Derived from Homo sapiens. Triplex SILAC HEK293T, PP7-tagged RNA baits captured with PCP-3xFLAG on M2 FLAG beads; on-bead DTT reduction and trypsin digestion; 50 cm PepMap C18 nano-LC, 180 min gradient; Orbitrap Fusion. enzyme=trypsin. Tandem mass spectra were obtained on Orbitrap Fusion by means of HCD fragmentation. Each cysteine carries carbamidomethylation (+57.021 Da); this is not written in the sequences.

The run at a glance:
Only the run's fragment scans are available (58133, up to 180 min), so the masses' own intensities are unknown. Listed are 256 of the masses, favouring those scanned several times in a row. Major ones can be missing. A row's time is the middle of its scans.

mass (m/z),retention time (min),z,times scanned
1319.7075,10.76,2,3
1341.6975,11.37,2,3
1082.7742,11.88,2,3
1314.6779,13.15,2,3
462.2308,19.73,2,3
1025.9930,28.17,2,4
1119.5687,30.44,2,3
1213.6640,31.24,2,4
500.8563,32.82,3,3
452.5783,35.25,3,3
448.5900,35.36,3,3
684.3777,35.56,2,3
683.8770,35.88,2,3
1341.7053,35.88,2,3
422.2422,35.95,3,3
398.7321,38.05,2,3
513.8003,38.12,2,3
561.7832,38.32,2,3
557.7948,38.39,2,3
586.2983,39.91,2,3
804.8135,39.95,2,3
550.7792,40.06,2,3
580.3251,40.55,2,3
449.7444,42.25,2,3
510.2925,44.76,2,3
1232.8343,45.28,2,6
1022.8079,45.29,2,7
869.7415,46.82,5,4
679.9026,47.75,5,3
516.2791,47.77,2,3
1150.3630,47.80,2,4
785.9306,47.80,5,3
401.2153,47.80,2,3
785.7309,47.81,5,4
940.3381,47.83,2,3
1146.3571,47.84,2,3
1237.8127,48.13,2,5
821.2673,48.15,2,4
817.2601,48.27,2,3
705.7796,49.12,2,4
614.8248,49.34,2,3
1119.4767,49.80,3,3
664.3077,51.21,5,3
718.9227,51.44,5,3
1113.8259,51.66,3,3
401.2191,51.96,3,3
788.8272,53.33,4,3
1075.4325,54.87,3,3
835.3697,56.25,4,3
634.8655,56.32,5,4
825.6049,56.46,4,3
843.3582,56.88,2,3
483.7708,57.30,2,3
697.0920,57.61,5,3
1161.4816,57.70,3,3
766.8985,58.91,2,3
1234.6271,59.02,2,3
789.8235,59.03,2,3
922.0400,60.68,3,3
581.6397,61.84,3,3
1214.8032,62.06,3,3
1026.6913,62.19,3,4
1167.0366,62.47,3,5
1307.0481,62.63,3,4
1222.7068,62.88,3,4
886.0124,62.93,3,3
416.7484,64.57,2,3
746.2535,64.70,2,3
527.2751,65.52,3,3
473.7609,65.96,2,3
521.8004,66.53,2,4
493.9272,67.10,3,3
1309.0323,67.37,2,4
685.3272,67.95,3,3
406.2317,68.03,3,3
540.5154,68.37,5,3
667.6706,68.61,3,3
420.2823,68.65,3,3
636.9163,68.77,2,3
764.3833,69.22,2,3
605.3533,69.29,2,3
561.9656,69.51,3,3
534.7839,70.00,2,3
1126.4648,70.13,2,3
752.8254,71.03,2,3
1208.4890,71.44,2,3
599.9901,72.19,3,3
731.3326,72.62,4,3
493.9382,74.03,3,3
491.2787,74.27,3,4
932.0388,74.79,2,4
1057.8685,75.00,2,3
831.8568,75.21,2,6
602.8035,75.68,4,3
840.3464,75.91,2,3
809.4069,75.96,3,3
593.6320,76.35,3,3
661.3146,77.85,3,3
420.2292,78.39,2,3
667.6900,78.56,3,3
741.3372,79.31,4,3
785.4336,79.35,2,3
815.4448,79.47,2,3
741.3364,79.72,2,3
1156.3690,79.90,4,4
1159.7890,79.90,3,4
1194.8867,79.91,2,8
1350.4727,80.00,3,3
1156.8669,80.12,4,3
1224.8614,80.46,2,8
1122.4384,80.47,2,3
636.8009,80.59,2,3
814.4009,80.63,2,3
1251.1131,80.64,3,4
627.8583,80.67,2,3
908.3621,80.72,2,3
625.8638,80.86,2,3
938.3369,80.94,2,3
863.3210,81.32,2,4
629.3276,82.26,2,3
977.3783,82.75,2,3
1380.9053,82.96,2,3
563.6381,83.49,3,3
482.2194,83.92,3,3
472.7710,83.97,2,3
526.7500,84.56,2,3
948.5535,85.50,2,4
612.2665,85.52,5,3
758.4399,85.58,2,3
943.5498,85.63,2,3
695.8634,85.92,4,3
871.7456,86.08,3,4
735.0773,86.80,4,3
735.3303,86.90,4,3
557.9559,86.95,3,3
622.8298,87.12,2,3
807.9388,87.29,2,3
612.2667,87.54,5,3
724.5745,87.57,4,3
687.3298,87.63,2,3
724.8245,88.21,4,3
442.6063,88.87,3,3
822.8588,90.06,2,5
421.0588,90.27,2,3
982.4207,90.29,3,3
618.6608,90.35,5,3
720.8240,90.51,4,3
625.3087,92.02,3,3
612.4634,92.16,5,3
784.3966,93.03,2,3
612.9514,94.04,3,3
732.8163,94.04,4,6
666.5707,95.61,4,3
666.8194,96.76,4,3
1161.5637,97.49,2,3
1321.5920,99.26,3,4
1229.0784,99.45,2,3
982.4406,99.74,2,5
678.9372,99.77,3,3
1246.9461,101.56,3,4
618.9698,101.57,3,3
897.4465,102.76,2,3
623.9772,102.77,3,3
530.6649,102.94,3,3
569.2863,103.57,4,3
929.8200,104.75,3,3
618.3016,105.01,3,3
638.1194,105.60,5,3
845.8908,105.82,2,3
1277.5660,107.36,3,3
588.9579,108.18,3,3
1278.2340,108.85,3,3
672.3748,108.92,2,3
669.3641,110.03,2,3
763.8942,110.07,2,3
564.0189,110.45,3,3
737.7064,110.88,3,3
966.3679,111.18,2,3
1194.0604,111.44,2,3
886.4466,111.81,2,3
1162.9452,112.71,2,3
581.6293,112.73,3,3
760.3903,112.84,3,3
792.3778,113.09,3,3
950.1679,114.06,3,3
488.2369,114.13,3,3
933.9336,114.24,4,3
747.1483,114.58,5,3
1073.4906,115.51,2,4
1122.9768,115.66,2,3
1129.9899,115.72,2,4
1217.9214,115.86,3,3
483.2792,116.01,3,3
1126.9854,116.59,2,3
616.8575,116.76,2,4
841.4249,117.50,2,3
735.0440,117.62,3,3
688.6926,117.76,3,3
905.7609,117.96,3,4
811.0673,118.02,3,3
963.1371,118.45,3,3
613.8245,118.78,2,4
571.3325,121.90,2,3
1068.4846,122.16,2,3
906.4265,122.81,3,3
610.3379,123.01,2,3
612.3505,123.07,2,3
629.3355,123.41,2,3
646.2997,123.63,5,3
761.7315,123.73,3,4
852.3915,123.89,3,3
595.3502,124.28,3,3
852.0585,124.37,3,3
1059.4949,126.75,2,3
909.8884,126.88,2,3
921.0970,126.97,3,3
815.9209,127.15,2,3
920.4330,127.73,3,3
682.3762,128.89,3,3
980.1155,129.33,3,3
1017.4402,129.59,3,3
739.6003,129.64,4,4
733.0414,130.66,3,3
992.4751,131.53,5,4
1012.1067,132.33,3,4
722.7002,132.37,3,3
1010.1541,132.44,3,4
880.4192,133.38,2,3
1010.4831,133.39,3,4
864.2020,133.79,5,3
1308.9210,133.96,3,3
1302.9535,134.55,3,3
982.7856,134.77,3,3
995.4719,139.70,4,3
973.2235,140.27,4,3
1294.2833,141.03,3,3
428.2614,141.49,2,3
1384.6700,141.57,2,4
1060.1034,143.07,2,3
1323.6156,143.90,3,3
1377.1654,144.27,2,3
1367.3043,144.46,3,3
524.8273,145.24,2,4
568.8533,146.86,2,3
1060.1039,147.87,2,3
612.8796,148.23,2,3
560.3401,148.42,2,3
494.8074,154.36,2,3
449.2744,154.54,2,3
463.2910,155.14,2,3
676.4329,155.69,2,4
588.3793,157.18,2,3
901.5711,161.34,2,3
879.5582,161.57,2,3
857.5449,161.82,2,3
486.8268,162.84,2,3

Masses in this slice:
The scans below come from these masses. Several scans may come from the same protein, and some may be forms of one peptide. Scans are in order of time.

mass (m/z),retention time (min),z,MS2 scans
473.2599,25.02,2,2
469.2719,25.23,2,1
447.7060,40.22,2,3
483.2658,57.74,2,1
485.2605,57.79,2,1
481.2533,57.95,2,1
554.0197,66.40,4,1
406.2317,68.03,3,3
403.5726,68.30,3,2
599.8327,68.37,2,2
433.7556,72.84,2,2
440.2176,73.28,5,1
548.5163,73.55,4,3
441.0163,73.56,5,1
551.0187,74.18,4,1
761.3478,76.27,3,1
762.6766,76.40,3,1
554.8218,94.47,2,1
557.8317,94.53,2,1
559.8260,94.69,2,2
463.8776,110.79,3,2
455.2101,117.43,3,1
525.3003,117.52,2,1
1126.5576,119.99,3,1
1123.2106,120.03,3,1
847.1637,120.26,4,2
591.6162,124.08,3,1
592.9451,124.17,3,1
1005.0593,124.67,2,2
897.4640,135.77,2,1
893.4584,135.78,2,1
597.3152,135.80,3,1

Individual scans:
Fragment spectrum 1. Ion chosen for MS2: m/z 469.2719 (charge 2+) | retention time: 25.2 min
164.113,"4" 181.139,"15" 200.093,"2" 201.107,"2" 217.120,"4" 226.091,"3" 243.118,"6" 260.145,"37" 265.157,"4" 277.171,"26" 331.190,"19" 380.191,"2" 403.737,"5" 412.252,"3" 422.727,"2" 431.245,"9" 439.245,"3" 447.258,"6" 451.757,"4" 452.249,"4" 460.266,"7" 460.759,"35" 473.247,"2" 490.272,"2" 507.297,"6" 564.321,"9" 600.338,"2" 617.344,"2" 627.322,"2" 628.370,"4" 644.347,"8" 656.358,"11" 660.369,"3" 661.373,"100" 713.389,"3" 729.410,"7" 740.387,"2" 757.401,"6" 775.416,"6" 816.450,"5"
Shortlist:
* NR(+6)PGPQTR(+6) (very high, 99%)
Protein: Protein arginine N-methyltransferase 5 (PRMT5, O14744)
Matched peaks: y6+ at 661.37, b2-NH3+ at 260.15, prec-NH3++ at 460.76, b2+ at 277.17, y6++ at 331.19, y1+ at 181.14, b6+ at 656.36, y5+ at 564.32, b4+ at 431.25, y6-NH3+ at 644.35, a7+ at 729.41, prec-H2O++ at 460.27, y4+ at 507.30, b7+ at 757.40, y7-NH3++ at 403.74, y1-NH3+ at 164.11, y2-NH3+ at 265.16, y7++ at 412.25, int. PGPQ at 380.19, y4-NH3+ at 490.27

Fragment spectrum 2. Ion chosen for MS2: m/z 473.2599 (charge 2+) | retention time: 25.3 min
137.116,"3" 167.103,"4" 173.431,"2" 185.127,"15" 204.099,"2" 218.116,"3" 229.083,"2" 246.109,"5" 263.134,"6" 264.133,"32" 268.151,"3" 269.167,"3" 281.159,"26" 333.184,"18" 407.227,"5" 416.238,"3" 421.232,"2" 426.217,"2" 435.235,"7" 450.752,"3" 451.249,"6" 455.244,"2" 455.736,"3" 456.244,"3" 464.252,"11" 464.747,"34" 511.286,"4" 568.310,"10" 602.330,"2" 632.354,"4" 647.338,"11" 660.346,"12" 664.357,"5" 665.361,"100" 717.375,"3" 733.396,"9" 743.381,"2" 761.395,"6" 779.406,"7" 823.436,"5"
Shortlist:
* NR(+10)PGPQTR(+10) (very high, 99%)
Protein: Protein arginine N-methyltransferase 5 (PRMT5, O14744)
Matched peaks: y6+ at 665.36, prec-NH3++ at 464.75, b2-NH3+ at 264.13, b2+ at 281.16, y6++ at 333.18, y1+ at 185.13, b6+ at 660.35, prec-H2O++ at 464.25, y5+ at 568.31, a7+ at 733.40, b4+ at 435.24, b7+ at 761.40, a6+ at 632.35, y4+ at 511.29, y7++ at 416.24, b7-H2O+ at 743.38

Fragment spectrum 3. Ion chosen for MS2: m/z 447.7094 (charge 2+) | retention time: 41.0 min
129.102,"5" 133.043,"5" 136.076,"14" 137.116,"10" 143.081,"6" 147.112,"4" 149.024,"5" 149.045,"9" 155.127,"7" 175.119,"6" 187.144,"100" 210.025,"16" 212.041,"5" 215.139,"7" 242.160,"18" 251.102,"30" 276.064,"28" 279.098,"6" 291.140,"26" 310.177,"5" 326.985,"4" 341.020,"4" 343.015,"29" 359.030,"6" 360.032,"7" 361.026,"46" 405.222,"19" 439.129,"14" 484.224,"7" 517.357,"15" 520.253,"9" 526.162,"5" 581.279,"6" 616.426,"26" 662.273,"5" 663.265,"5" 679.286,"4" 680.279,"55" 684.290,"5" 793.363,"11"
Shortlist:
* TLCDYSK(+8) (very high, 99%)
Protein: Protein arginine N-methyltransferase 5 (PRMT5, O14744)
Matched peaks: a2+ at 187.14, y5+ at 680.28, int. YS at 251.10, int. CD at 276.06, y3+ at 405.22, y2+ at 242.16, int. CDY at 439.13, immonium Y at 136.08, y6+ at 793.36, y1-H2O+ at 137.12, y4+ at 520.25, b2+ at 215.14, y1+ at 155.13, int. DY at 279.10, immonium C(cam) at 133.04, y5-H2O+ at 662.27, int. CDYS at 526.16

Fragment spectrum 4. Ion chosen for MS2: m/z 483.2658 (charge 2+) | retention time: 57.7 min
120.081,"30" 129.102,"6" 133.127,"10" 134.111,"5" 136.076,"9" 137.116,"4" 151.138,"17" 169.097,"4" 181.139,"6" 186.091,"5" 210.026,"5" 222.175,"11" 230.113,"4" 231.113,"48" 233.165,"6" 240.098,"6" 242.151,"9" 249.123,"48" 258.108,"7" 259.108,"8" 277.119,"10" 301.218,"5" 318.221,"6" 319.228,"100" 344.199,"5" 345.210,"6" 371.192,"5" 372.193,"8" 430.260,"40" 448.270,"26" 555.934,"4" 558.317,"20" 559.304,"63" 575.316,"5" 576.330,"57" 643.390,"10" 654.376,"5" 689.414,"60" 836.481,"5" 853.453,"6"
Shortlist:
* EFIQEPAK(+4) (very high, 99%)
Protein: Protein arginine N-methyltransferase 5 (PRMT5, O14744)
Matched peaks: y3+ at 319.23, y5-NH3+ at 559.30, y6+ at 689.41, y5+ at 576.33, a2+ at 249.12, y4-H2O+ at 430.26, immonium F at 120.08, y4+ at 448.27, y5-H2O+ at 558.32, y1+ at 151.14, y2+ at 222.18, y1-H2O+ at 133.13, b2+ at 277.12, int. IQ at 242.15, b3-H2O+ at 372.19, b2-H2O+ at 259.11, int. QE at 258.11, int. QE-H2O at 240.10, y6++ at 345.21, int. IQE at 371.19, y7+ at 836.48, y3-H2O+ at 301.22, y1-NH3+ at 134.11, int. PA at 169.10, int. QE-CO at 230.11

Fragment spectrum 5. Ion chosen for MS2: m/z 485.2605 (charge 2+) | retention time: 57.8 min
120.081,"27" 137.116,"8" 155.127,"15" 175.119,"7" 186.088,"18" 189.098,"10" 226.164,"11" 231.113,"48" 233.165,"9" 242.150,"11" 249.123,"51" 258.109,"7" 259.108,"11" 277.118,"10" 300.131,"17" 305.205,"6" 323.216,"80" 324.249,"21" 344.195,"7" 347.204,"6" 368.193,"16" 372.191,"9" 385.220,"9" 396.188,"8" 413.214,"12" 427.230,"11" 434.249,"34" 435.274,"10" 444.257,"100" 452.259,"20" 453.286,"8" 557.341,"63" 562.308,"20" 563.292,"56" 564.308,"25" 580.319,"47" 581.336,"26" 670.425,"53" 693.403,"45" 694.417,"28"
Relative to scan 4, this peptide measures about 3.99 Da heavier. Shared peaks include that scan's b2+. Shifted by that mass: scan 4's y1+ to 155.13, y2+ to 226.16, y3+ to 323.22, y4+ to 452.26, y5+ to 580.32.
Shortlist:
* EFIQEPAK(+8) (very high, 99%)
Protein: Protein arginine N-methyltransferase 5 (PRMT5, O14744)
Matched peaks: y3+ at 323.22, y5-NH3+ at 563.29, a2+ at 249.12, y5+ at 580.32, y6+ at 693.40, y4-H2O+ at 434.25, immonium F at 120.08, y5-H2O+ at 562.31, y4+ at 452.26, y1+ at 155.13, int. IQ at 242.15, y2+ at 226.16, b2-H2O+ at 259.11, b2+ at 277.12, b3-H2O+ at 372.19, y1-H2O+ at 137.12, int. QE at 258.11, y6++ at 347.20, y3-H2O+ at 305.21

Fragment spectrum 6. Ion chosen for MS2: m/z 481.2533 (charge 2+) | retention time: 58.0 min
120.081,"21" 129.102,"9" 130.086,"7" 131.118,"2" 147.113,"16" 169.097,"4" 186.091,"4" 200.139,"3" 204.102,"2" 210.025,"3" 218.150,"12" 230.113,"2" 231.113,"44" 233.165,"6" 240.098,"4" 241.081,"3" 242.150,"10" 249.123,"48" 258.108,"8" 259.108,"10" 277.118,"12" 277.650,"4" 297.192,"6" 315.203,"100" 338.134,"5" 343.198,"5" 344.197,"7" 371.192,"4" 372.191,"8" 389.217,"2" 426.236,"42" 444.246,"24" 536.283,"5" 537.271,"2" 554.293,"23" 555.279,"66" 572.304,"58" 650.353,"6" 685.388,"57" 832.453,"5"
Relative to scan 4, this peptide measures about 4.02 Da lighter. Recurring here: that scan's b2+. Shifted by that mass: that scan's y1+ to 147.11, y2+ to 218.15, y3+ to 315.20, y4+ to 444.25, y5+ to 572.30.
Shortlist:
* EFIQEPAK (very high, 99%)
Protein: Protein arginine N-methyltransferase 5 (PRMT5, O14744)
Matched peaks: y3+ at 315.20, y5-NH3+ at 555.28, y5+ at 572.30, y6+ at 685.39, a2+ at 249.12, y4-H2O+ at 426.24, y4+ at 444.25, y5-H2O+ at 554.29, immonium F at 120.08, y1+ at 147.11, y2+ at 218.15, b2+ at 277.12, b2-H2O+ at 259.11, int. IQ at 242.15, y1-H2O+ at 129.10, b3-H2O+ at 372.19, int. QE at 258.11, y1-NH3+ at 130.09, y3-H2O+ at 297.19, y7+ at 832.45, y6++ at 343.20, int. IQE at 371.19, int. QE-H2O at 240.10, int. PA at 169.10, y5-H2O++ at 277.65, y2-H2O+ at 200.14, int. FIQ at 389.22, int. QE-CO at 230.11

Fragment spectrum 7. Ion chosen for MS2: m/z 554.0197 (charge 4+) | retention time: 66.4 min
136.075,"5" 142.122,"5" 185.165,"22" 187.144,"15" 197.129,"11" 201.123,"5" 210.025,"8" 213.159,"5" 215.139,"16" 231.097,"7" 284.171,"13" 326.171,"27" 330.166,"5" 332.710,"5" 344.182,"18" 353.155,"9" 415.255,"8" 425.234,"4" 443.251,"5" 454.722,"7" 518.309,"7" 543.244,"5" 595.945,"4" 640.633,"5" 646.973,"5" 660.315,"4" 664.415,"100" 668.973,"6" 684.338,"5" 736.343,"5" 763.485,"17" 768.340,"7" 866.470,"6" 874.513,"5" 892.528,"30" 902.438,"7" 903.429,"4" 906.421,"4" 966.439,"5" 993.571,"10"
Shortlist: no peptide assigned

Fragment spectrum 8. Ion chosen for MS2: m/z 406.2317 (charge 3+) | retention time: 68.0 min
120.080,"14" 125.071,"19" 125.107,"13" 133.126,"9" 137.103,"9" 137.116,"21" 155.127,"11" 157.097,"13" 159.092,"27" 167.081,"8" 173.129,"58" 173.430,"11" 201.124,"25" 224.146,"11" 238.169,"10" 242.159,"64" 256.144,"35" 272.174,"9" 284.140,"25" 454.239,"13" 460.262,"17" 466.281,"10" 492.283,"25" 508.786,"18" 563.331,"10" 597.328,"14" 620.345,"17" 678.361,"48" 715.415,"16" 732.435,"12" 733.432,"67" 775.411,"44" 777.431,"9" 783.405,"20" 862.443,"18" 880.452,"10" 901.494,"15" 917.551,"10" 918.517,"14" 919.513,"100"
Shortlist:
* LSPWIR(+10)PDSK(+8) (very high, 99%)
Protein: Protein arginine N-methyltransferase 5 (PRMT5, O14744)
Matched peaks: y7+ at 919.51, y6+ at 733.43, y2+ at 242.16, a2+ at 173.13, int. PWIR(+10)PD at 775.41, int. PW-CO at 256.14, immonium W at 159.09, int. IR(+10)PD at 492.28, b2+ at 201.12, int. PW at 284.14, y1-H2O+ at 137.12, y8++ at 508.79, y5+ at 620.35, y7++ at 460.26, y6-H2O+ at 715.42, y7-H2O+ at 901.49, y4+ at 454.24, y1+ at 155.13, y2-H2O+ at 224.15, int. WIR(+10) at 466.28, int. PWIR(+10) at 563.33

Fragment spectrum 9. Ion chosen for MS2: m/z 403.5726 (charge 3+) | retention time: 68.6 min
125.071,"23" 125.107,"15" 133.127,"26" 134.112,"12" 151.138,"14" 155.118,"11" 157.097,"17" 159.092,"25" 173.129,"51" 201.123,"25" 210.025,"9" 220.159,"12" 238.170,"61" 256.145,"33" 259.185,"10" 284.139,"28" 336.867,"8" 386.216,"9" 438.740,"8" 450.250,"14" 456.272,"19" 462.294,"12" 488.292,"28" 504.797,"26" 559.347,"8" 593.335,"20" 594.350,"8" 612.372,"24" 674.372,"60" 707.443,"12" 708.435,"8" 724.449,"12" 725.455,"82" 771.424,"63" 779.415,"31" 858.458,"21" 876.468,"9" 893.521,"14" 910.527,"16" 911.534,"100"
Compared with scan 8, the neutral mass is about 7.98 Da lighter. Recurring here: scan 8's b2+. Moved by the same mass, divided by the ion's charge: scan 8's y5+ to 612.37, y6+ to 725.46, y7+ to 911.53, y7++ to 456.27, y8++ to 504.80.
Shortlist:
* LSPWIR(+6)PDSK(+4) (very high, 99%)
Protein: Protein arginine N-methyltransferase 5 (PRMT5, O14744)
Matched peaks: y7+ at 911.53, y6+ at 725.46, int. PWIR(+6)PD at 771.42, y2+ at 238.17, a2+ at 173.13, int. PW-CO at 256.15, int. IR(+6)PD at 488.29, int. PW at 284.14, y8++ at 504.80, y1-H2O+ at 133.13, b2+ at 201.12, immonium W at 159.09, y5+ at 612.37, y7++ at 456.27, y7-H2O+ at 893.52, y4+ at 450.25, y1+ at 151.14, int. WIR(+6) at 462.29, y1-NH3+ at 134.11, y6-H2O+ at 707.44, y2-H2O+ at 220.16, y8+++ at 336.87, y6-NH3+ at 708.44, int. PWIR(+6) at 559.35

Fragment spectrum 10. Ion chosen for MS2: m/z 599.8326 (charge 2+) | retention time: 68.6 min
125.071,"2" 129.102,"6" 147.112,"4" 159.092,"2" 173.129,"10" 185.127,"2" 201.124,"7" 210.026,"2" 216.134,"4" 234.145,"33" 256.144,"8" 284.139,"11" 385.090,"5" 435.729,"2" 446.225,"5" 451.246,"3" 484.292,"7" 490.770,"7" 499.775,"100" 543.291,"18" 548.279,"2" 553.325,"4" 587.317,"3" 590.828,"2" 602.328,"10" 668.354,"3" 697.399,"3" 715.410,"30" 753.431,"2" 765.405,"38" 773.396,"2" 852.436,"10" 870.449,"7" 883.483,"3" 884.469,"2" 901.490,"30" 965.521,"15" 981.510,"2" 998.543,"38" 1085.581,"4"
Compared with scan 9, the neutral mass is about 10.05 Da lighter. Shared peaks include that scan's b2+. Shifted by that mass, divided by the ion's charge: scan 9's y5+ to 602.33, y6+ to 715.41, y7+ to 901.49, y7++ to 451.25, y8++ to 499.78.
Shortlist:
* LSPWIRPDSK (very high, 99%)
Protein: Protein arginine N-methyltransferase 5 (PRMT5, O14744)
Matched peaks: y8++ at 499.78, int. PWIRPD at 765.41, y8+ at 998.54, y2+ at 234.15, y7+ at 901.49, y6+ at 715.41, y9++ at 543.29, b8+ at 965.52, int. PW at 284.14, y5+ at 602.33, a2+ at 173.13, int. PW-CO at 256.14, y8-H2O++ at 490.77, b2+ at 201.12, y1-H2O+ at 129.10, y4+ at 446.23, y1+ at 147.11, y9+ at 1085.58, int. PWIR at 553.33, y2-H2O+ at 216.13, y6-H2O+ at 697.40, y7++ at 451.25, y7-H2O+ at 883.48, prec-H2O++ at 590.83, y7-NH3+ at 884.47, immonium W at 159.09, y8-NH3+ at 981.51

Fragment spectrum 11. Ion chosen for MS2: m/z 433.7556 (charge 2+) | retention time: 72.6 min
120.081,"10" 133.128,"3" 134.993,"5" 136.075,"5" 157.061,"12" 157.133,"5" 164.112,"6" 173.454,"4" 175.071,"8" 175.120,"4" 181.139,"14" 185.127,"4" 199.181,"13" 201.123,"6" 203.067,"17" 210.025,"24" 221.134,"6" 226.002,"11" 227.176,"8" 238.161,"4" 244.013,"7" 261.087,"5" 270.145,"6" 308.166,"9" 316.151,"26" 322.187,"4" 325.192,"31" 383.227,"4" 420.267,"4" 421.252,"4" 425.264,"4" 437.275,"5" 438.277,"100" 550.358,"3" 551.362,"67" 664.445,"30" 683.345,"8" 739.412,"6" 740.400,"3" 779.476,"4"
Shortlist:
* SDLLLSGR(+6) (very high, 99%)
Protein: Protein arginine N-methyltransferase 5 (PRMT5, O14744)
Matched peaks: y4+ at 438.28, y5+ at 551.36, y3+ at 325.19, y6+ at 664.45, b3+ at 316.15, b2+ at 203.07, y1+ at 181.14, int. LL-CO at 199.18, y3-NH3+ at 308.17, int. LL at 227.18, a2+ at 175.07, int. LS at 201.12, y1-NH3+ at 164.11, y2-NH3+ at 221.13, y4-NH3+ at 421.25, y4-H2O+ at 420.27, y7+ at 779.48, y2+ at 238.16

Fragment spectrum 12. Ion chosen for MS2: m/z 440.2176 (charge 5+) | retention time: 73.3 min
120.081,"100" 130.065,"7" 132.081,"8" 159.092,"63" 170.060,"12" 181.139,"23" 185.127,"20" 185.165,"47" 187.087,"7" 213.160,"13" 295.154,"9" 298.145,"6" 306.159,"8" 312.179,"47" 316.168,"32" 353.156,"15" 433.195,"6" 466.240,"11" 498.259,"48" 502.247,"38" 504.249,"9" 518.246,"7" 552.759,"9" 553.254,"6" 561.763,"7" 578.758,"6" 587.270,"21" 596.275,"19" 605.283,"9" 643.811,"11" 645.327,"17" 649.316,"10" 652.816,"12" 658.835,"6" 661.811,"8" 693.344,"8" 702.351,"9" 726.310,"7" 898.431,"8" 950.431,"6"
Shortlist:
* VLTNHIHTGHHSSMFWMR(+6) (high, 90%)
Protein: Protein arginine N-methyltransferase 5 (PRMT5, O14744)
Matched peaks: immonium F at 120.08, immonium W at 159.09, y3+ at 498.26, y2+ at 312.18, a2+ at 185.17, y1+ at 181.14, y4+ at 645.33, int. TNH at 353.16, b2+ at 213.16, int. LTNH at 466.24, b13-H2O++ at 702.35, y2-NH3+ at 295.15, b12-H2O++ at 658.84, y7+ at 950.43, int. HTGH at 433.20

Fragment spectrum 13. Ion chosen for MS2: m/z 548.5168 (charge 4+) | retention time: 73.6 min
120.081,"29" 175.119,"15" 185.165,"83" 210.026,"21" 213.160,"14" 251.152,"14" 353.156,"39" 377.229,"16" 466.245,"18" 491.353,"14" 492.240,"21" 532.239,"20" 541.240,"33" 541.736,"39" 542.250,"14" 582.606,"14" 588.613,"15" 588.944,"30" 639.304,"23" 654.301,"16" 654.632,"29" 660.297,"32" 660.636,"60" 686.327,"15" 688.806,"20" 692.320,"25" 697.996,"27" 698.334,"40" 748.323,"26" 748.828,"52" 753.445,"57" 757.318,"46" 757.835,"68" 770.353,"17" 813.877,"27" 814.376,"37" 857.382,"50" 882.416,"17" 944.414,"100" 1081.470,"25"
Against scan 12, the neutral mass is about 6.01 Da lighter. Recurring here: scan 12's b2+. Moved by the same mass: scan 12's y1+ to 175.12, y3+ to 492.24, y4+ to 639.30, y7+ to 944.41.
Shortlist:
* VLTNHIHTGHHSSMFWMR (very high, 99%)
Protein: Protein arginine N-methyltransferase 5 (PRMT5, O14744)
Matched peaks: y7+ at 944.41, a2+ at 185.17, y16+++ M+1 at 660.64, y12-NH3++ at 748.83, y6+ at 857.38, y17+++ M+1 at 698.33, int. TNH at 353.16, y13++ M+1 at 814.38, y8++ at 541.24, y16+++ at 660.30, y14+++ M+1 at 588.94, immonium F at 120.08, y13++ at 813.88, y17+++ at 698.00, y12-H2O++ at 748.32, y8+ at 1081.47, y4+ at 639.30, y3+ at 492.24, y8-H2O++ at 532.24, y11++ at 688.81, int. LTNH at 466.25, y14++ at 882.42, y5+ at 770.35, y14+++ at 588.61, y1+ at 175.12, b2+ at 213.16, int. HI at 251.15

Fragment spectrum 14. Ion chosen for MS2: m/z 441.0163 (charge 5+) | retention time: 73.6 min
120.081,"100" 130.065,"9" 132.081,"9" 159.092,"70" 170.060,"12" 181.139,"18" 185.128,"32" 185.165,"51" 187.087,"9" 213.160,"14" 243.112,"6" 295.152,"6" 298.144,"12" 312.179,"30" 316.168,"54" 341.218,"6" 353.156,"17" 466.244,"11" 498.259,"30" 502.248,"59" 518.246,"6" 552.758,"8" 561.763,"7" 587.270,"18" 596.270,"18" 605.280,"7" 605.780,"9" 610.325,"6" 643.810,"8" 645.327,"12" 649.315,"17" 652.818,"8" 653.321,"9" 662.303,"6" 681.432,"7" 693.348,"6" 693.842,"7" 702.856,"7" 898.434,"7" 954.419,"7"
Relative to scan 13, the neutral mass is about 10.01 Da heavier. Shared peaks include that scan's b2+. Shifted by that mass: that scan's y1+ to 185.13, y3+ to 502.25, y4+ to 649.32, y7+ to 954.42.
Shortlist:
* VLTNHIHTGHHSSMFWMR(+10) (high, 90%)
Protein: Protein arginine N-methyltransferase 5 (PRMT5, O14744)
Matched peaks: immonium F at 120.08, immonium W at 159.09, y3+ at 502.25, y2+ at 316.17, a2+ at 185.17, y1+ at 185.13, int. TNH at 353.16, y4+ at 649.32, b2+ at 213.16, int. LTNH at 466.24, y7+ at 954.42, y3-NH3++ at 243.11

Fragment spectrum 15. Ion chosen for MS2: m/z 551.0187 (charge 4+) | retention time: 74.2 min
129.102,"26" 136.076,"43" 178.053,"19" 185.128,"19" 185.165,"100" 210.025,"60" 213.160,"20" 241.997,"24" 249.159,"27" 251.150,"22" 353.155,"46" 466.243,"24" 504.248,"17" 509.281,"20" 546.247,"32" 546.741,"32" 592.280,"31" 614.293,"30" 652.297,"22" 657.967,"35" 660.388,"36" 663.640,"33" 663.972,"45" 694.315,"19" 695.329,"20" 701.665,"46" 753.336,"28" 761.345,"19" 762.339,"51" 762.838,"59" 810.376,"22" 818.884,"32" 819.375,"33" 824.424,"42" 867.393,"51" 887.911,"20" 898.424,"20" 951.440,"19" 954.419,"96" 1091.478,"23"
The same neutral mass as scan 14, at another charge. Shared peaks include scan 14's b2+, y1+ and y7+.
Shortlist:
* VLTNHIHTGHHSSMFWMR(+10) (high, 90%)
Protein: Protein arginine N-methyltransferase 5 (PRMT5, O14744)
Matched peaks: a2+ at 185.17, y7+ at 954.42, y12++ M+1 at 762.84, y12++ at 762.34, y6+ at 867.39, int. TNH at 353.16, y16+++ M+1 at 663.97, b6-H2O+ at 660.39, y16+++ at 663.64, y13++ at 818.88, y8++ at 546.25, y12-H2O++ at 753.34, int. LTNH at 466.24, y8+ at 1091.48, y13-NH3++ at 810.38, b2+ at 213.16, y1+ at 185.13

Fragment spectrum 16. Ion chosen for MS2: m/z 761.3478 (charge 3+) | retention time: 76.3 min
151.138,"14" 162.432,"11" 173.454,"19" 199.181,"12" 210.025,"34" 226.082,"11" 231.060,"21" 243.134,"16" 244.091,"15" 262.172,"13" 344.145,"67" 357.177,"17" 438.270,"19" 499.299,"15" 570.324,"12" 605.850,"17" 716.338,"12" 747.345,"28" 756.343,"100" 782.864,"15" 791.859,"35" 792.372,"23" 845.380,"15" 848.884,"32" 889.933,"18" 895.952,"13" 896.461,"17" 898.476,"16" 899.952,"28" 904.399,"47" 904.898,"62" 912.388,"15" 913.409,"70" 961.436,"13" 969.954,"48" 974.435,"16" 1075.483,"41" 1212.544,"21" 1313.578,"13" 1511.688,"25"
Shortlist:
* DDIIENAPTTHTEEYSGEEK(+4) (very high, 99%)
Protein: Protein arginine N-methyltransferase 5 (PRMT5, O14744)
Matched peaks: y13++ at 756.34, y16++ at 913.41, b3+ at 344.15, y16-NH3++ at 904.90, y17++ at 969.95, y16-H2O++ at 904.40, y9+ at 1075.48, y14++ at 791.86, y15++ at 848.88, y13-H2O++ at 747.35, y13+ at 1511.69, b2+ at 231.06, y10+ at 1212.54, int. IEN at 357.18, y8+ at 974.44, int. IE at 243.13, int. EN at 244.09, y14-H2O++ at 782.86, y7+ at 845.38, y1+ at 151.14, y11+ at 1313.58, y17-NH3++ at 961.44, y2-H2O+ at 262.17, y6+ at 716.34, int. EN-H2O at 226.08

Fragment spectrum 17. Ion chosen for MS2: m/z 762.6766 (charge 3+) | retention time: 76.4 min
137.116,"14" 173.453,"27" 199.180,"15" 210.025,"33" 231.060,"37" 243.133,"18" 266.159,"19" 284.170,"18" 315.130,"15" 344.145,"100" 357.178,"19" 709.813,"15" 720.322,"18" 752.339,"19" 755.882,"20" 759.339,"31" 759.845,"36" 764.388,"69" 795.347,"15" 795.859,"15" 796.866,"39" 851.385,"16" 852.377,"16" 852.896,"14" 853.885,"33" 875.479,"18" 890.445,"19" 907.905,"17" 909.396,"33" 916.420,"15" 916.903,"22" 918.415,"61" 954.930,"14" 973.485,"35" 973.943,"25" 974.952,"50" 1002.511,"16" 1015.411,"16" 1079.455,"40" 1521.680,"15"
Compared with scan 16, this peptide measures about 3.99 Da heavier. Recurring here: scan 16's b2+ and b3+. Shifted by that mass: that scan's y6+ to 720.32, y9+ to 1079.46.
Shortlist:
* DDIIENAPTTHTEEYSGEEK(+8) (high, 90%)
Protein: Protein arginine N-methyltransferase 5 (PRMT5, O14744)
Matched peaks: b3+ at 344.15, y9+ at 1079.46, b2+ at 231.06, int. IEN at 357.18, y2-H2O+ at 266.16, y6+ at 720.32, y2+ at 284.17, b8-NH3+ at 851.39, y12++ at 709.81, int. ENA at 315.13, y1-H2O+ at 137.12

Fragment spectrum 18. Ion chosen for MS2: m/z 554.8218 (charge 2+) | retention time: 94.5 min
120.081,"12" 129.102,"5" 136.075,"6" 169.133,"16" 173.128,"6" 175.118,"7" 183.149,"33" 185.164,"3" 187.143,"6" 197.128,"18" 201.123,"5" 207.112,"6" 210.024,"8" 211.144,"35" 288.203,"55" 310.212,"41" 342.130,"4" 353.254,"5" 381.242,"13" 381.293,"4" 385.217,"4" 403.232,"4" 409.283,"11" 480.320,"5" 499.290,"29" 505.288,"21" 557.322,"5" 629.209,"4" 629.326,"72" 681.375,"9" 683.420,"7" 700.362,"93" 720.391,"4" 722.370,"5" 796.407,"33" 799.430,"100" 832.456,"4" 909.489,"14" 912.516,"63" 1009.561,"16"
Shortlist:
* VPLVAPEDLR (very high, 99%)
Protein: Protein arginine N-methyltransferase 5 (PRMT5, O14744)
Matched peaks: y7+ at 799.43, y6+ at 700.36, y5+ at 629.33, y8+ at 912.52, y2+ at 288.20, b3+ at 310.21, int. PL at 211.14, int. PL-CO at 183.15, y9++ at 505.29, b2+ at 197.13, a2+ at 169.13, y9+ at 1009.56, b4+ at 409.28, y1+ at 175.12, b5+ at 480.32, int. PED at 342.13, y3-H2O+ at 385.22, y3+ at 403.23

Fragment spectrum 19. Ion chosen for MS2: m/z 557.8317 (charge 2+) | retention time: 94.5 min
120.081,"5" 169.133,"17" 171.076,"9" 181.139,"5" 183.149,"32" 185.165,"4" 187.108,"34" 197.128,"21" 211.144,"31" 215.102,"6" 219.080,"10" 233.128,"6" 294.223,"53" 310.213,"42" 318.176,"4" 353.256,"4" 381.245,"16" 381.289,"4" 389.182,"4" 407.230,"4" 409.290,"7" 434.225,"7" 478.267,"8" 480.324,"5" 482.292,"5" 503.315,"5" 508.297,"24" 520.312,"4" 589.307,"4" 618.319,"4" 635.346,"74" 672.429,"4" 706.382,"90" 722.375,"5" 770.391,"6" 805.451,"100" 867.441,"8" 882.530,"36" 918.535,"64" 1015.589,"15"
Relative to scan 18, the neutral mass is about 6.02 Da heavier. Recurring here: that scan's b2+ and b3+. Moved by the same mass: that scan's y1+ to 181.14, y2+ to 294.22, y5+ to 635.35, y6+ to 706.38, y7+ to 805.45.
Shortlist:
* VPLVAPEDLR(+6) (very high, 99%)
Protein: Protein arginine N-methyltransferase 5 (PRMT5, O14744)
Matched peaks: y7+ at 805.45, y6+ at 706.38, y5+ at 635.35, y8+ at 918.54, y2+ at 294.22, b3+ at 310.21, int. PL-CO at 183.15, int. PL at 211.14, y9++ at 508.30, b2+ at 197.13, a2+ at 169.13, y9+ at 1015.59, y1+ at 181.14, y5-NH3+ at 618.32, y5++ at 318.18

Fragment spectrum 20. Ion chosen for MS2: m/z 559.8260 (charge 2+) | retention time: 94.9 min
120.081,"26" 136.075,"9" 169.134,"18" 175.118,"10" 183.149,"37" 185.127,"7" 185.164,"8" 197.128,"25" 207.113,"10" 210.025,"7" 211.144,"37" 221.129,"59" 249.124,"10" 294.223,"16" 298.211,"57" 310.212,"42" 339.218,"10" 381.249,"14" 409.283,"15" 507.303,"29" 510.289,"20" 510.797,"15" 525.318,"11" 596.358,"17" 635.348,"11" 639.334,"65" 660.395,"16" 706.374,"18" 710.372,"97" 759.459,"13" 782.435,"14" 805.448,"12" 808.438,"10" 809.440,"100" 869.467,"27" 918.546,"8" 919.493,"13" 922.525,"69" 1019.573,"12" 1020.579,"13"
Relative to scan 18, the neutral mass is about 10.01 Da heavier. Recurring here: that scan's b2+, b3+ and b4+. Shifted by that mass: scan 18's y1+ to 185.13, y2+ to 298.21, y5+ to 639.33, y6+ to 710.37, y7+ to 809.44.
Shortlist:
* VPLVAPEDLR(+10) (very high, 99%)
Protein: Protein arginine N-methyltransferase 5 (PRMT5, O14744)
Matched peaks: y7+ at 809.44, y6+ at 710.37, y8+ at 922.53, y5+ at 639.33, y2+ at 298.21, b3+ at 310.21, int. PL at 211.14, int. PL-CO at 183.15, b2+ at 197.13, y9++ at 510.29, a2+ at 169.13, b4+ at 409.28, int. PLVA at 381.25, y9+ M+1 at 1020.58, y9+ at 1019.57, y1+ at 185.13

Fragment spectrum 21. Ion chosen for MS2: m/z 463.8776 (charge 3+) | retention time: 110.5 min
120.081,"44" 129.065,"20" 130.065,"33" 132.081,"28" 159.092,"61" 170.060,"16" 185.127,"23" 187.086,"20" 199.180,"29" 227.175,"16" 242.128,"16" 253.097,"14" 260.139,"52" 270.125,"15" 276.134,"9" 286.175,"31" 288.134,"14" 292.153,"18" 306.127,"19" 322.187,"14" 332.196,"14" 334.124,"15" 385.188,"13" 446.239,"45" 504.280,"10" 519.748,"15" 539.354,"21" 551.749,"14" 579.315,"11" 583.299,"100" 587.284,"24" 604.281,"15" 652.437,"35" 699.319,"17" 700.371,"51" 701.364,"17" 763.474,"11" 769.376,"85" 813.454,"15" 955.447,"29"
Shortlist:
* TWM(ox)WWHNFR(+10) (high, 95%)
Protein: Protein arginine N-methyltransferase 5 (PRMT5, O14744)
Matched peaks: y4+ at 583.30, y5+ at 769.38, immonium W at 159.09, a2+ at 260.14, y3+ at 446.24, immonium F at 120.08, y6+ at 955.45, y1+ at 185.13, int. WM(ox)-CO at 306.13, y4++ at 292.15, b2-H2O+ at 270.13, y7-CH4SO++ at 519.75, int. WM(ox) at 334.12, b2+ at 288.13, y7++ at 551.75, y2+ at 332.20, y5++ at 385.19

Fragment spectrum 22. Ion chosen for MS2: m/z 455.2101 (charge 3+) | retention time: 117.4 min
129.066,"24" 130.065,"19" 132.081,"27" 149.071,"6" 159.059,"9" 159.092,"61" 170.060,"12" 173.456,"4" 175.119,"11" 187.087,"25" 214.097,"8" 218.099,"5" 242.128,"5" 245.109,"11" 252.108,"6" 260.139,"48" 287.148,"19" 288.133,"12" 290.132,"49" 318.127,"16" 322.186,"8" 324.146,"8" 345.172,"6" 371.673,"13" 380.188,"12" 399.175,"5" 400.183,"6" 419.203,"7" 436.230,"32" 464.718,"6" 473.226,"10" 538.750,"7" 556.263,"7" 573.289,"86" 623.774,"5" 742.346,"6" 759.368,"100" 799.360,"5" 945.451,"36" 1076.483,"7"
Shortlist:
* TWMWWHNFR (very high, 99%)
Protein: Protein arginine N-methyltransferase 5 (PRMT5, O14744)
Matched peaks: y5+ at 759.37, y4+ at 573.29, immonium W at 159.09, int. WM-CO at 290.13, a2+ at 260.14, y6+ at 945.45, y3+ at 436.23, y4++ at 287.15, int. WM at 318.13, y5-NH3++ at 371.67, b2+ at 288.13, y5++ at 380.19, y1+ at 175.12, y6++ at 473.23, int. WH at 324.15, y2+ at 322.19, y7+ at 1076.48, y3-NH3+ at 419.20, y4-NH3+ at 556.26, y7++ at 538.75, y6-NH3++ at 464.72, int. HN at 252.11, y5-NH3+ at 742.35, int. HNF at 399.18

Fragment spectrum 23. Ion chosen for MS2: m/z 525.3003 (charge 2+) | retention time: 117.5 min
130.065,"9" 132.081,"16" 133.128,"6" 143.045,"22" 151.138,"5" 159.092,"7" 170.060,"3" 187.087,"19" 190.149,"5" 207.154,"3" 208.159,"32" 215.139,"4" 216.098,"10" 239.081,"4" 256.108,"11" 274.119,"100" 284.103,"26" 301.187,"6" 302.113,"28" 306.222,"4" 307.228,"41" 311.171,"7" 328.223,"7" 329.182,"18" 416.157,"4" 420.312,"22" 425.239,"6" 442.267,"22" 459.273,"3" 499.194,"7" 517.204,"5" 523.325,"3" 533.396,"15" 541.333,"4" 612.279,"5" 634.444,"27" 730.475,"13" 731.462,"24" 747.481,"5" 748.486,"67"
Shortlist:
* DWNTLIVGK(+4) (very high, 99%)
Protein: Protein arginine N-methyltransferase 5 (PRMT5, O14744)
Matched peaks: a2+ at 274.12, y7+ at 748.49, y3+ at 307.23, y2+ at 208.16, b2+ at 302.11, y6+ at 634.44, b2-H2O+ at 284.10, y7-NH3+ at 731.46, int. NTLI at 442.27, y4+ at 420.31, int. NTL at 329.18, y5+ at 533.40, y7-H2O+ at 730.48, int. NT at 216.10, int. NTL-H2O at 311.17, b4-H2O+ at 499.19, immonium W at 159.09, int. TLI at 328.22, y1-H2O+ at 133.13, b4+ at 517.20, y2-H2O+ at 190.15, y1+ at 151.14, b5-H2O+ at 612.28, int. TL at 215.14, b3+ at 416.16, y8-NH3++ at 459.27

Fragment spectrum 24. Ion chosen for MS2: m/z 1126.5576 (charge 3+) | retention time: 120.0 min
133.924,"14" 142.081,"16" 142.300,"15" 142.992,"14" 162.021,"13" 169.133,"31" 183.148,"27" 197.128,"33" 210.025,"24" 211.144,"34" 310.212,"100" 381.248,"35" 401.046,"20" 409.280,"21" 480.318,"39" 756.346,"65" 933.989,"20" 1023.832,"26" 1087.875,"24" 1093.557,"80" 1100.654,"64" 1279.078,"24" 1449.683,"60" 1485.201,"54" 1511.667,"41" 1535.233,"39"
Compared with scan 19, this peptide measures about 2263.00 Da heavier. The peaks in common include that scan's b2+ and b3+. Moved by the same mass, divided by the ion's charge: that scan's y5++ to 1449.68 (y25++ here).
Shortlist:
* VPLVAPEDLR(+6)DDIIENAPTTHTEEYSGEEK(+4) (low, 60%)
* another sequence or form (low, 40%)
Protein: Protein arginine N-methyltransferase 5 (PRMT5, O14744), if the peptide is right
Matched peaks: b3+ at 310.21, y13++ at 756.35, y25++ at 1449.68, b27++ at 1485.20, y13+ at 1511.67, b5+ at 480.32, int. PLVA at 381.25, int. PL at 211.14, b2+ at 197.13, a2+ at 169.13, int. PL-CO at 183.15, b4+ at 409.28, b17++ at 933.99

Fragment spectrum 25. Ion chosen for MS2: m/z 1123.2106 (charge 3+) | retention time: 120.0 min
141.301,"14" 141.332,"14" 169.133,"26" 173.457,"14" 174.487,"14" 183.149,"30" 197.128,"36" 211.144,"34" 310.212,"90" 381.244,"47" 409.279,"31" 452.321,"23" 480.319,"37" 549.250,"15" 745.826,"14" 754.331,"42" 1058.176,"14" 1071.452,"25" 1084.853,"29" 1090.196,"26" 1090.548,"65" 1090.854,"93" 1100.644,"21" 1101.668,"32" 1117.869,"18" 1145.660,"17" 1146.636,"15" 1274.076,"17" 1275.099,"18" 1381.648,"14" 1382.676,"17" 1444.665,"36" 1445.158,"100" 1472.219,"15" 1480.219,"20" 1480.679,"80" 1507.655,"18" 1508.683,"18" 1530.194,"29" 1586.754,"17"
Relative to scan 18, this peptide measures about 2258.98 Da heavier. The peaks in common include scan 18's b2+, b3+, b4+ and b5+.
Shortlist:
* VPLVAPEDLRDDIIENAPTTHTEEYSGEEK (high, 90%)
Protein: Protein arginine N-methyltransferase 5 (PRMT5, O14744)
Matched peaks: y25++ M+1 at 1445.16, b3+ at 310.21, y13++ at 754.33, b5+ at 480.32, y25++ at 1444.67, b2+ at 197.13, b4+ at 409.28, a2+ at 169.13, y9+ at 1071.45, a5+ at 452.32, y13+ at 1507.66, y22++ at 1274.08, y5+ at 549.25, y13-NH3++ at 745.83

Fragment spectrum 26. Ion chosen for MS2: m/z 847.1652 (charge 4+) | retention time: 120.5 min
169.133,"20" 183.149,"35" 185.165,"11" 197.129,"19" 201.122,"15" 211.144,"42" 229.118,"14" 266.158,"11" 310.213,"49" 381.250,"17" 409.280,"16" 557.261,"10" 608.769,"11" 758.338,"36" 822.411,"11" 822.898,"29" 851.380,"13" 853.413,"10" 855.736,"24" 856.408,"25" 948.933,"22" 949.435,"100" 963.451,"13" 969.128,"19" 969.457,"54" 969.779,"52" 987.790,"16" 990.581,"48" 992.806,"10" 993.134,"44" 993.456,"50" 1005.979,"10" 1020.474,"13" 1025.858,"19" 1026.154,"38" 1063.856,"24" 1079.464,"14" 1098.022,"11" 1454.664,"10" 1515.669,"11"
Relative to scan 25, this peptide measures about 18.02 Da heavier. Recurring here: scan 25's b2+, b3+ and b4+.
Shortlist:
* VPLVAPEDLR(+10)DDIIENAPTTHTEEYSGEEK(+8) (high, 90%)
Protein: Protein arginine N-methyltransferase 5 (PRMT5, O14744)
Matched peaks: y25+++ at 969.46, b3+ at 310.21, y26+++ at 993.13, y27+++ at 1026.15, y13++ at 758.34, y22+++ at 855.74, y28+++ at 1063.86, a2+ at 169.13, b2+ at 197.13, int. PLVA at 381.25, b4+ at 409.28, y9+ at 1079.46, y2-H2O+ at 266.16, y10++ at 608.77, y13+ at 1515.67, y5+ at 557.26

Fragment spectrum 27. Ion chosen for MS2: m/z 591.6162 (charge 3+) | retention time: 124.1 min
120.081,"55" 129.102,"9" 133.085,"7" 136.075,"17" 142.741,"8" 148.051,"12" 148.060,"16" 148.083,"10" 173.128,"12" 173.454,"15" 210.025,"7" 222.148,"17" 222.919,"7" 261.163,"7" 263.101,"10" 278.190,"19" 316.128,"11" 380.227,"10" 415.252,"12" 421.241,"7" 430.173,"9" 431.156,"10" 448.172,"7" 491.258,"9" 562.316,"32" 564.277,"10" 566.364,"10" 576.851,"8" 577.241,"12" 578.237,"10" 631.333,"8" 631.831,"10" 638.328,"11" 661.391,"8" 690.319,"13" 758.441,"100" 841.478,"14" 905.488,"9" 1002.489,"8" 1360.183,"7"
Shortlist:
* QGFDFLCM(ox)PVFHPR(+6) (high, 90%)
Protein: Protein arginine N-methyltransferase 5 (PRMT5, O14744)
Matched peaks: y6+ at 758.44, immonium F at 120.08, y4+ at 562.32, y2+ at 278.19, y7-CH4SO+ at 841.48, b6-H2O+ at 690.32, b5-H2O+ at 577.24, y3+ at 415.25, b3-NH3+ at 316.13, b4-NH3+ at 431.16, int. FD at 263.10, b4-H2O+ at 430.17, y7+ at 905.49, y5+ at 661.39, y2-NH3+ at 261.16

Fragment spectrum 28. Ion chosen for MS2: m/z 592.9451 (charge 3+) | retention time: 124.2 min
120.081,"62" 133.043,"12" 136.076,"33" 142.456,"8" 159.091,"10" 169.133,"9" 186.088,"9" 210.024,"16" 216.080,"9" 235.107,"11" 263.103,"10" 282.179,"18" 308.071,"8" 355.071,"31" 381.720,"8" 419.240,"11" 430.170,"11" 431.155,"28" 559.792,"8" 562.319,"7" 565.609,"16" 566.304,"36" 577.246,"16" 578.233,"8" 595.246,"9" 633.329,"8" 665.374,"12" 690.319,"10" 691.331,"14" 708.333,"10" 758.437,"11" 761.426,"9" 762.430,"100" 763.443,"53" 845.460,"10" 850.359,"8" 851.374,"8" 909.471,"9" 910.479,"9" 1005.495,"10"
Compared with scan 27, the neutral mass is about 3.99 Da heavier. Moved by the same mass: scan 27's y2+ to 282.18, y3+ to 419.24, y4+ to 566.30, y5+ to 665.37, y6+ to 762.43.
Shortlist:
* QGFDFLCM(ox)PVFHPR(+10) (very high, 99%)
Protein: Protein arginine N-methyltransferase 5 (PRMT5, O14744)
Matched peaks: y6+ at 762.43, immonium F at 120.08, y4+ at 566.30, b4-NH3+ at 431.16, y2+ at 282.18, b5-H2O+ at 577.25, immonium C(cam) at 133.04, y5+ at 665.37, b4-H2O+ at 430.17, int. FD-CO at 235.11, y3+ at 419.24, b6-H2O+ at 690.32, b6+ at 708.33, int. FD at 263.10, y8-CH4SO+ at 1005.50, y7-CH4SO+ at 845.46, b5+ at 595.25, y7+ M+1 at 910.48, y7+ at 909.47, b2+ at 186.09, b7-H2O+ at 850.36, y6++ at 381.72, b5-NH3+ at 578.23, int. CM(ox) at 308.07

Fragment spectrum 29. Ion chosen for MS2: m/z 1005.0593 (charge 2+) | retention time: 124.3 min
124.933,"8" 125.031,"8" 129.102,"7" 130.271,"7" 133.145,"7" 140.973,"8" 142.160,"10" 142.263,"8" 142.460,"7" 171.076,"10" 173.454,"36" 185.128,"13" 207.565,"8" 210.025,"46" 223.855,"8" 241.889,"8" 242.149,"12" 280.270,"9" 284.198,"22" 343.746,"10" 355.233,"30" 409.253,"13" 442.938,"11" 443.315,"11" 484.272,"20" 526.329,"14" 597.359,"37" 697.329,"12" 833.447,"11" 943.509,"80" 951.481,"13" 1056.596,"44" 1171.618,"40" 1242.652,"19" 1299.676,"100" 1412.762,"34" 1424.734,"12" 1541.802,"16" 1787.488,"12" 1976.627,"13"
Shortlist:
* IAVALEIGADLPSNHVIDR(+6) (very high, 99%)
Protein: Protein arginine N-methyltransferase 5 (PRMT5, O14744)
Matched peaks: y12+ at 1299.68, y8+ at 943.51, y9+ at 1056.60, y10+ at 1171.62, b6+ at 597.36, y13+ at 1412.76, b4+ at 355.23, b3+ at 284.20, y11+ at 1242.65, y14+ at 1541.80, b2+ at 185.13, y3+ at 409.25, int. AVA at 242.15

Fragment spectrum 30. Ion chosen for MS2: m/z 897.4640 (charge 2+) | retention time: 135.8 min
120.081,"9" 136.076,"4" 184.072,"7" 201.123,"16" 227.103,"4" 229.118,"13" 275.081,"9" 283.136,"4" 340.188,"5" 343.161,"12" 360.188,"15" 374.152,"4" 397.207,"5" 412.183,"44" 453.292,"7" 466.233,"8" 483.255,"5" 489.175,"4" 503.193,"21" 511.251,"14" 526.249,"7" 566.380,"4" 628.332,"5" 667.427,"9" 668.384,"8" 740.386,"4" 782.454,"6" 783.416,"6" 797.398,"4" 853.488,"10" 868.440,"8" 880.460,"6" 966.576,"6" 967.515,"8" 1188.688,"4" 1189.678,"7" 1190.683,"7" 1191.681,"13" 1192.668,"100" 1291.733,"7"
Shortlist:
* DLNCVPEIADTLGAVAK(+8) (very high, 99%)
Protein: Protein arginine N-methyltransferase 5 (PRMT5, O14744)
Matched peaks: y12+ at 1192.67, b4+ at 503.19, a2+ at 201.12, b2+ at 229.12, b3+ at 343.16, y9+ at 853.49, y7+ at 667.43, int. NC at 275.08, y13+ at 1291.73, y5+ at 453.29, int. PEIAD at 526.25, y10+ at 966.58, y8+ at 782.45, y15++ at 783.42, int. PEI at 340.19, int. NCV at 374.15, int. PE at 227.10, y6+ at 566.38

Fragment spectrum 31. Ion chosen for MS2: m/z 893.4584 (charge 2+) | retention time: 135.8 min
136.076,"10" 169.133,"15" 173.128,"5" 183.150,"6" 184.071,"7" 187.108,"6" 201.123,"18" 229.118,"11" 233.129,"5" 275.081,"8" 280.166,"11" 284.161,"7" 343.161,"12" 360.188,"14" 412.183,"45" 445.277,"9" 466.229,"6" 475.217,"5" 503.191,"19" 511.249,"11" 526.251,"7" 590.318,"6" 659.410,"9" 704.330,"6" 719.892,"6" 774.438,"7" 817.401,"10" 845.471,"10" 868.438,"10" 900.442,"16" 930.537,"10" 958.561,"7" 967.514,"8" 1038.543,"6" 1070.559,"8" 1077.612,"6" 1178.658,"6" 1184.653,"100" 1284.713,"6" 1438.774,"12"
Compared with scan 30, the neutral mass is about 8.01 Da lighter. The peaks in common include scan 30's b2+, b3+ and b4+. Shifted by that mass: scan 30's y5+ to 445.28, y7+ to 659.41, y8+ to 774.44, y9+ to 845.47, y10+ to 958.56.
Shortlist:
* DLNCVPEIADTLGAVAK (very high, 99%)
Protein: Protein arginine N-methyltransferase 5 (PRMT5, O14744)
Matched peaks: y12+ at 1184.65, b4+ at 503.19, a2+ at 201.12, b3+ at 343.16, b2+ at 229.12, y9+ at 845.47, y7+ at 659.41, y5+ at 445.28, int. NC at 275.08, y11-NH3+ at 1070.56, int. PEIAD at 526.25, y10+ at 958.56, y8+ at 774.44

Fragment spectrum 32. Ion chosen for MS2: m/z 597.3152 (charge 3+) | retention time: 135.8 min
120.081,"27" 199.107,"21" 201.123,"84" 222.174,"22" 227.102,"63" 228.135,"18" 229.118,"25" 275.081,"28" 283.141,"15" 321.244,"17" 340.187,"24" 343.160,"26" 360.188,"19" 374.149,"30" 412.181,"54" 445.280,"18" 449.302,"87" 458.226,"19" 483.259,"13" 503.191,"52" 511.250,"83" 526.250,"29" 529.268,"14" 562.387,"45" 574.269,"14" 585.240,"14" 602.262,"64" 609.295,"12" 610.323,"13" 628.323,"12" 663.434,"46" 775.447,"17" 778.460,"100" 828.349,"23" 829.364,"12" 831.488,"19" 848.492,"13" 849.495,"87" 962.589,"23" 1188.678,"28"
Compared with scan 31, the neutral mass is about 4.02 Da heavier. Shared peaks include that scan's b2+, b3+ and b4+. Shifted by that mass: scan 31's y5+ to 449.30, y7+ to 663.43, y8+ to 778.46, y9+ to 849.50, y10+ to 962.59.
Shortlist:
* DLNCVPEIADTLGAVAK(+4) (very high, 99%)
Protein: Protein arginine N-methyltransferase 5 (PRMT5, O14744)
Matched peaks: y8+ at 778.46, y9+ at 849.50, y5+ at 449.30, a2+ at 201.12, b5+ at 602.26, int. PE at 227.10, b4+ at 503.19, y7+ at 663.43, y6+ at 562.39, int. NCV at 374.15, int. PEIAD at 526.25, y12+ at 1188.68, int. NC at 275.08, b3+ at 343.16, b2+ at 229.12, int. PEI at 340.19, b7+ at 828.35, y10+ at 962.59, y2+ at 222.17, int. PE-CO at 199.11, y9-H2O+ at 831.49, int. LN at 228.14, y3+ at 321.24, b5-NH3+ at 585.24, a5+ at 574.27

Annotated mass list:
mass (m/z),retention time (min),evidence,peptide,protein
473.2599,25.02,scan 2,NR(+10)PGPQTR(+10),PRMT5
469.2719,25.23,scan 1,NR(+6)PGPQTR(+6),PRMT5
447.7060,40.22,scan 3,TLCDYSK(+8),PRMT5
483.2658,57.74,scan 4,EFIQEPAK(+4),PRMT5
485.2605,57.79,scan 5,EFIQEPAK(+8),PRMT5
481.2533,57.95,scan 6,EFIQEPAK,PRMT5
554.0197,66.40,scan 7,unassigned,-
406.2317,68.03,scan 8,LSPWIR(+10)PDSK(+8),PRMT5
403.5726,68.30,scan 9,LSPWIR(+6)PDSK(+4),PRMT5
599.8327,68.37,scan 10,LSPWIRPDSK,PRMT5
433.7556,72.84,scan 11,SDLLLSGR(+6),PRMT5
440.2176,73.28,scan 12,VLTNHIHTGHHSSMFWMR(+6),PRMT5
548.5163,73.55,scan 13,VLTNHIHTGHHSSMFWMR,PRMT5
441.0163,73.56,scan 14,VLTNHIHTGHHSSMFWMR(+10),PRMT5
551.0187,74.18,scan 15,VLTNHIHTGHHSSMFWMR(+10),PRMT5
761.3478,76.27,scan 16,DDIIENAPTTHTEEYSGEEK(+4),PRMT5
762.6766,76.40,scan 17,DDIIENAPTTHTEEYSGEEK(+8),PRMT5
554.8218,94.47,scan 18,VPLVAPEDLR,PRMT5
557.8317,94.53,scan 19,VPLVAPEDLR(+6),PRMT5
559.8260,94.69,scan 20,VPLVAPEDLR(+10),PRMT5
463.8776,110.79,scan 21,TWM(ox)WWHNFR(+10),PRMT5
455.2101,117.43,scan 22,TWMWWHNFR,PRMT5
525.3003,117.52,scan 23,DWNTLIVGK(+4),PRMT5
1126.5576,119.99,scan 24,VPLVAPEDLR(+6)DDIIENAPTTHTEEYSGEEK(+4) (uncertain),"PRMT5, if the peptide is right"
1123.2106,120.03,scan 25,VPLVAPEDLRDDIIENAPTTHTEEYSGEEK,PRMT5
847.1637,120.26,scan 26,VPLVAPEDLR(+10)DDIIENAPTTHTEEYSGEEK(+8),PRMT5
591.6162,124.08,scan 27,QGFDFLCM(ox)PVFHPR(+6),PRMT5
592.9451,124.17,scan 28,QGFDFLCM(ox)PVFHPR(+10),PRMT5
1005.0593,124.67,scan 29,IAVALEIGADLPSNHVIDR(+6),PRMT5
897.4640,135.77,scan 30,DLNCVPEIADTLGAVAK(+8),PRMT5
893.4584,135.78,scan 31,DLNCVPEIADTLGAVAK,PRMT5
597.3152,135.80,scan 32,DLNCVPEIADTLGAVAK(+4),PRMT5

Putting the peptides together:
- Scans 1, 2, 3, 4, 5, 6, 8, 9, 10, 11, 12, 13, 14, 15, 16, 17, 18, 19, 20, 21, 22, 23, 25, 26, 27, 28, 29, 30, 31 and 32: 14 peptides of Protein arginine N-methyltransferase 5 (PRMT5, O14744). These scans cover residues 19-49, 53-95, 137-200 and 202-220 of its 637 residues. Scan 24 may belong here too.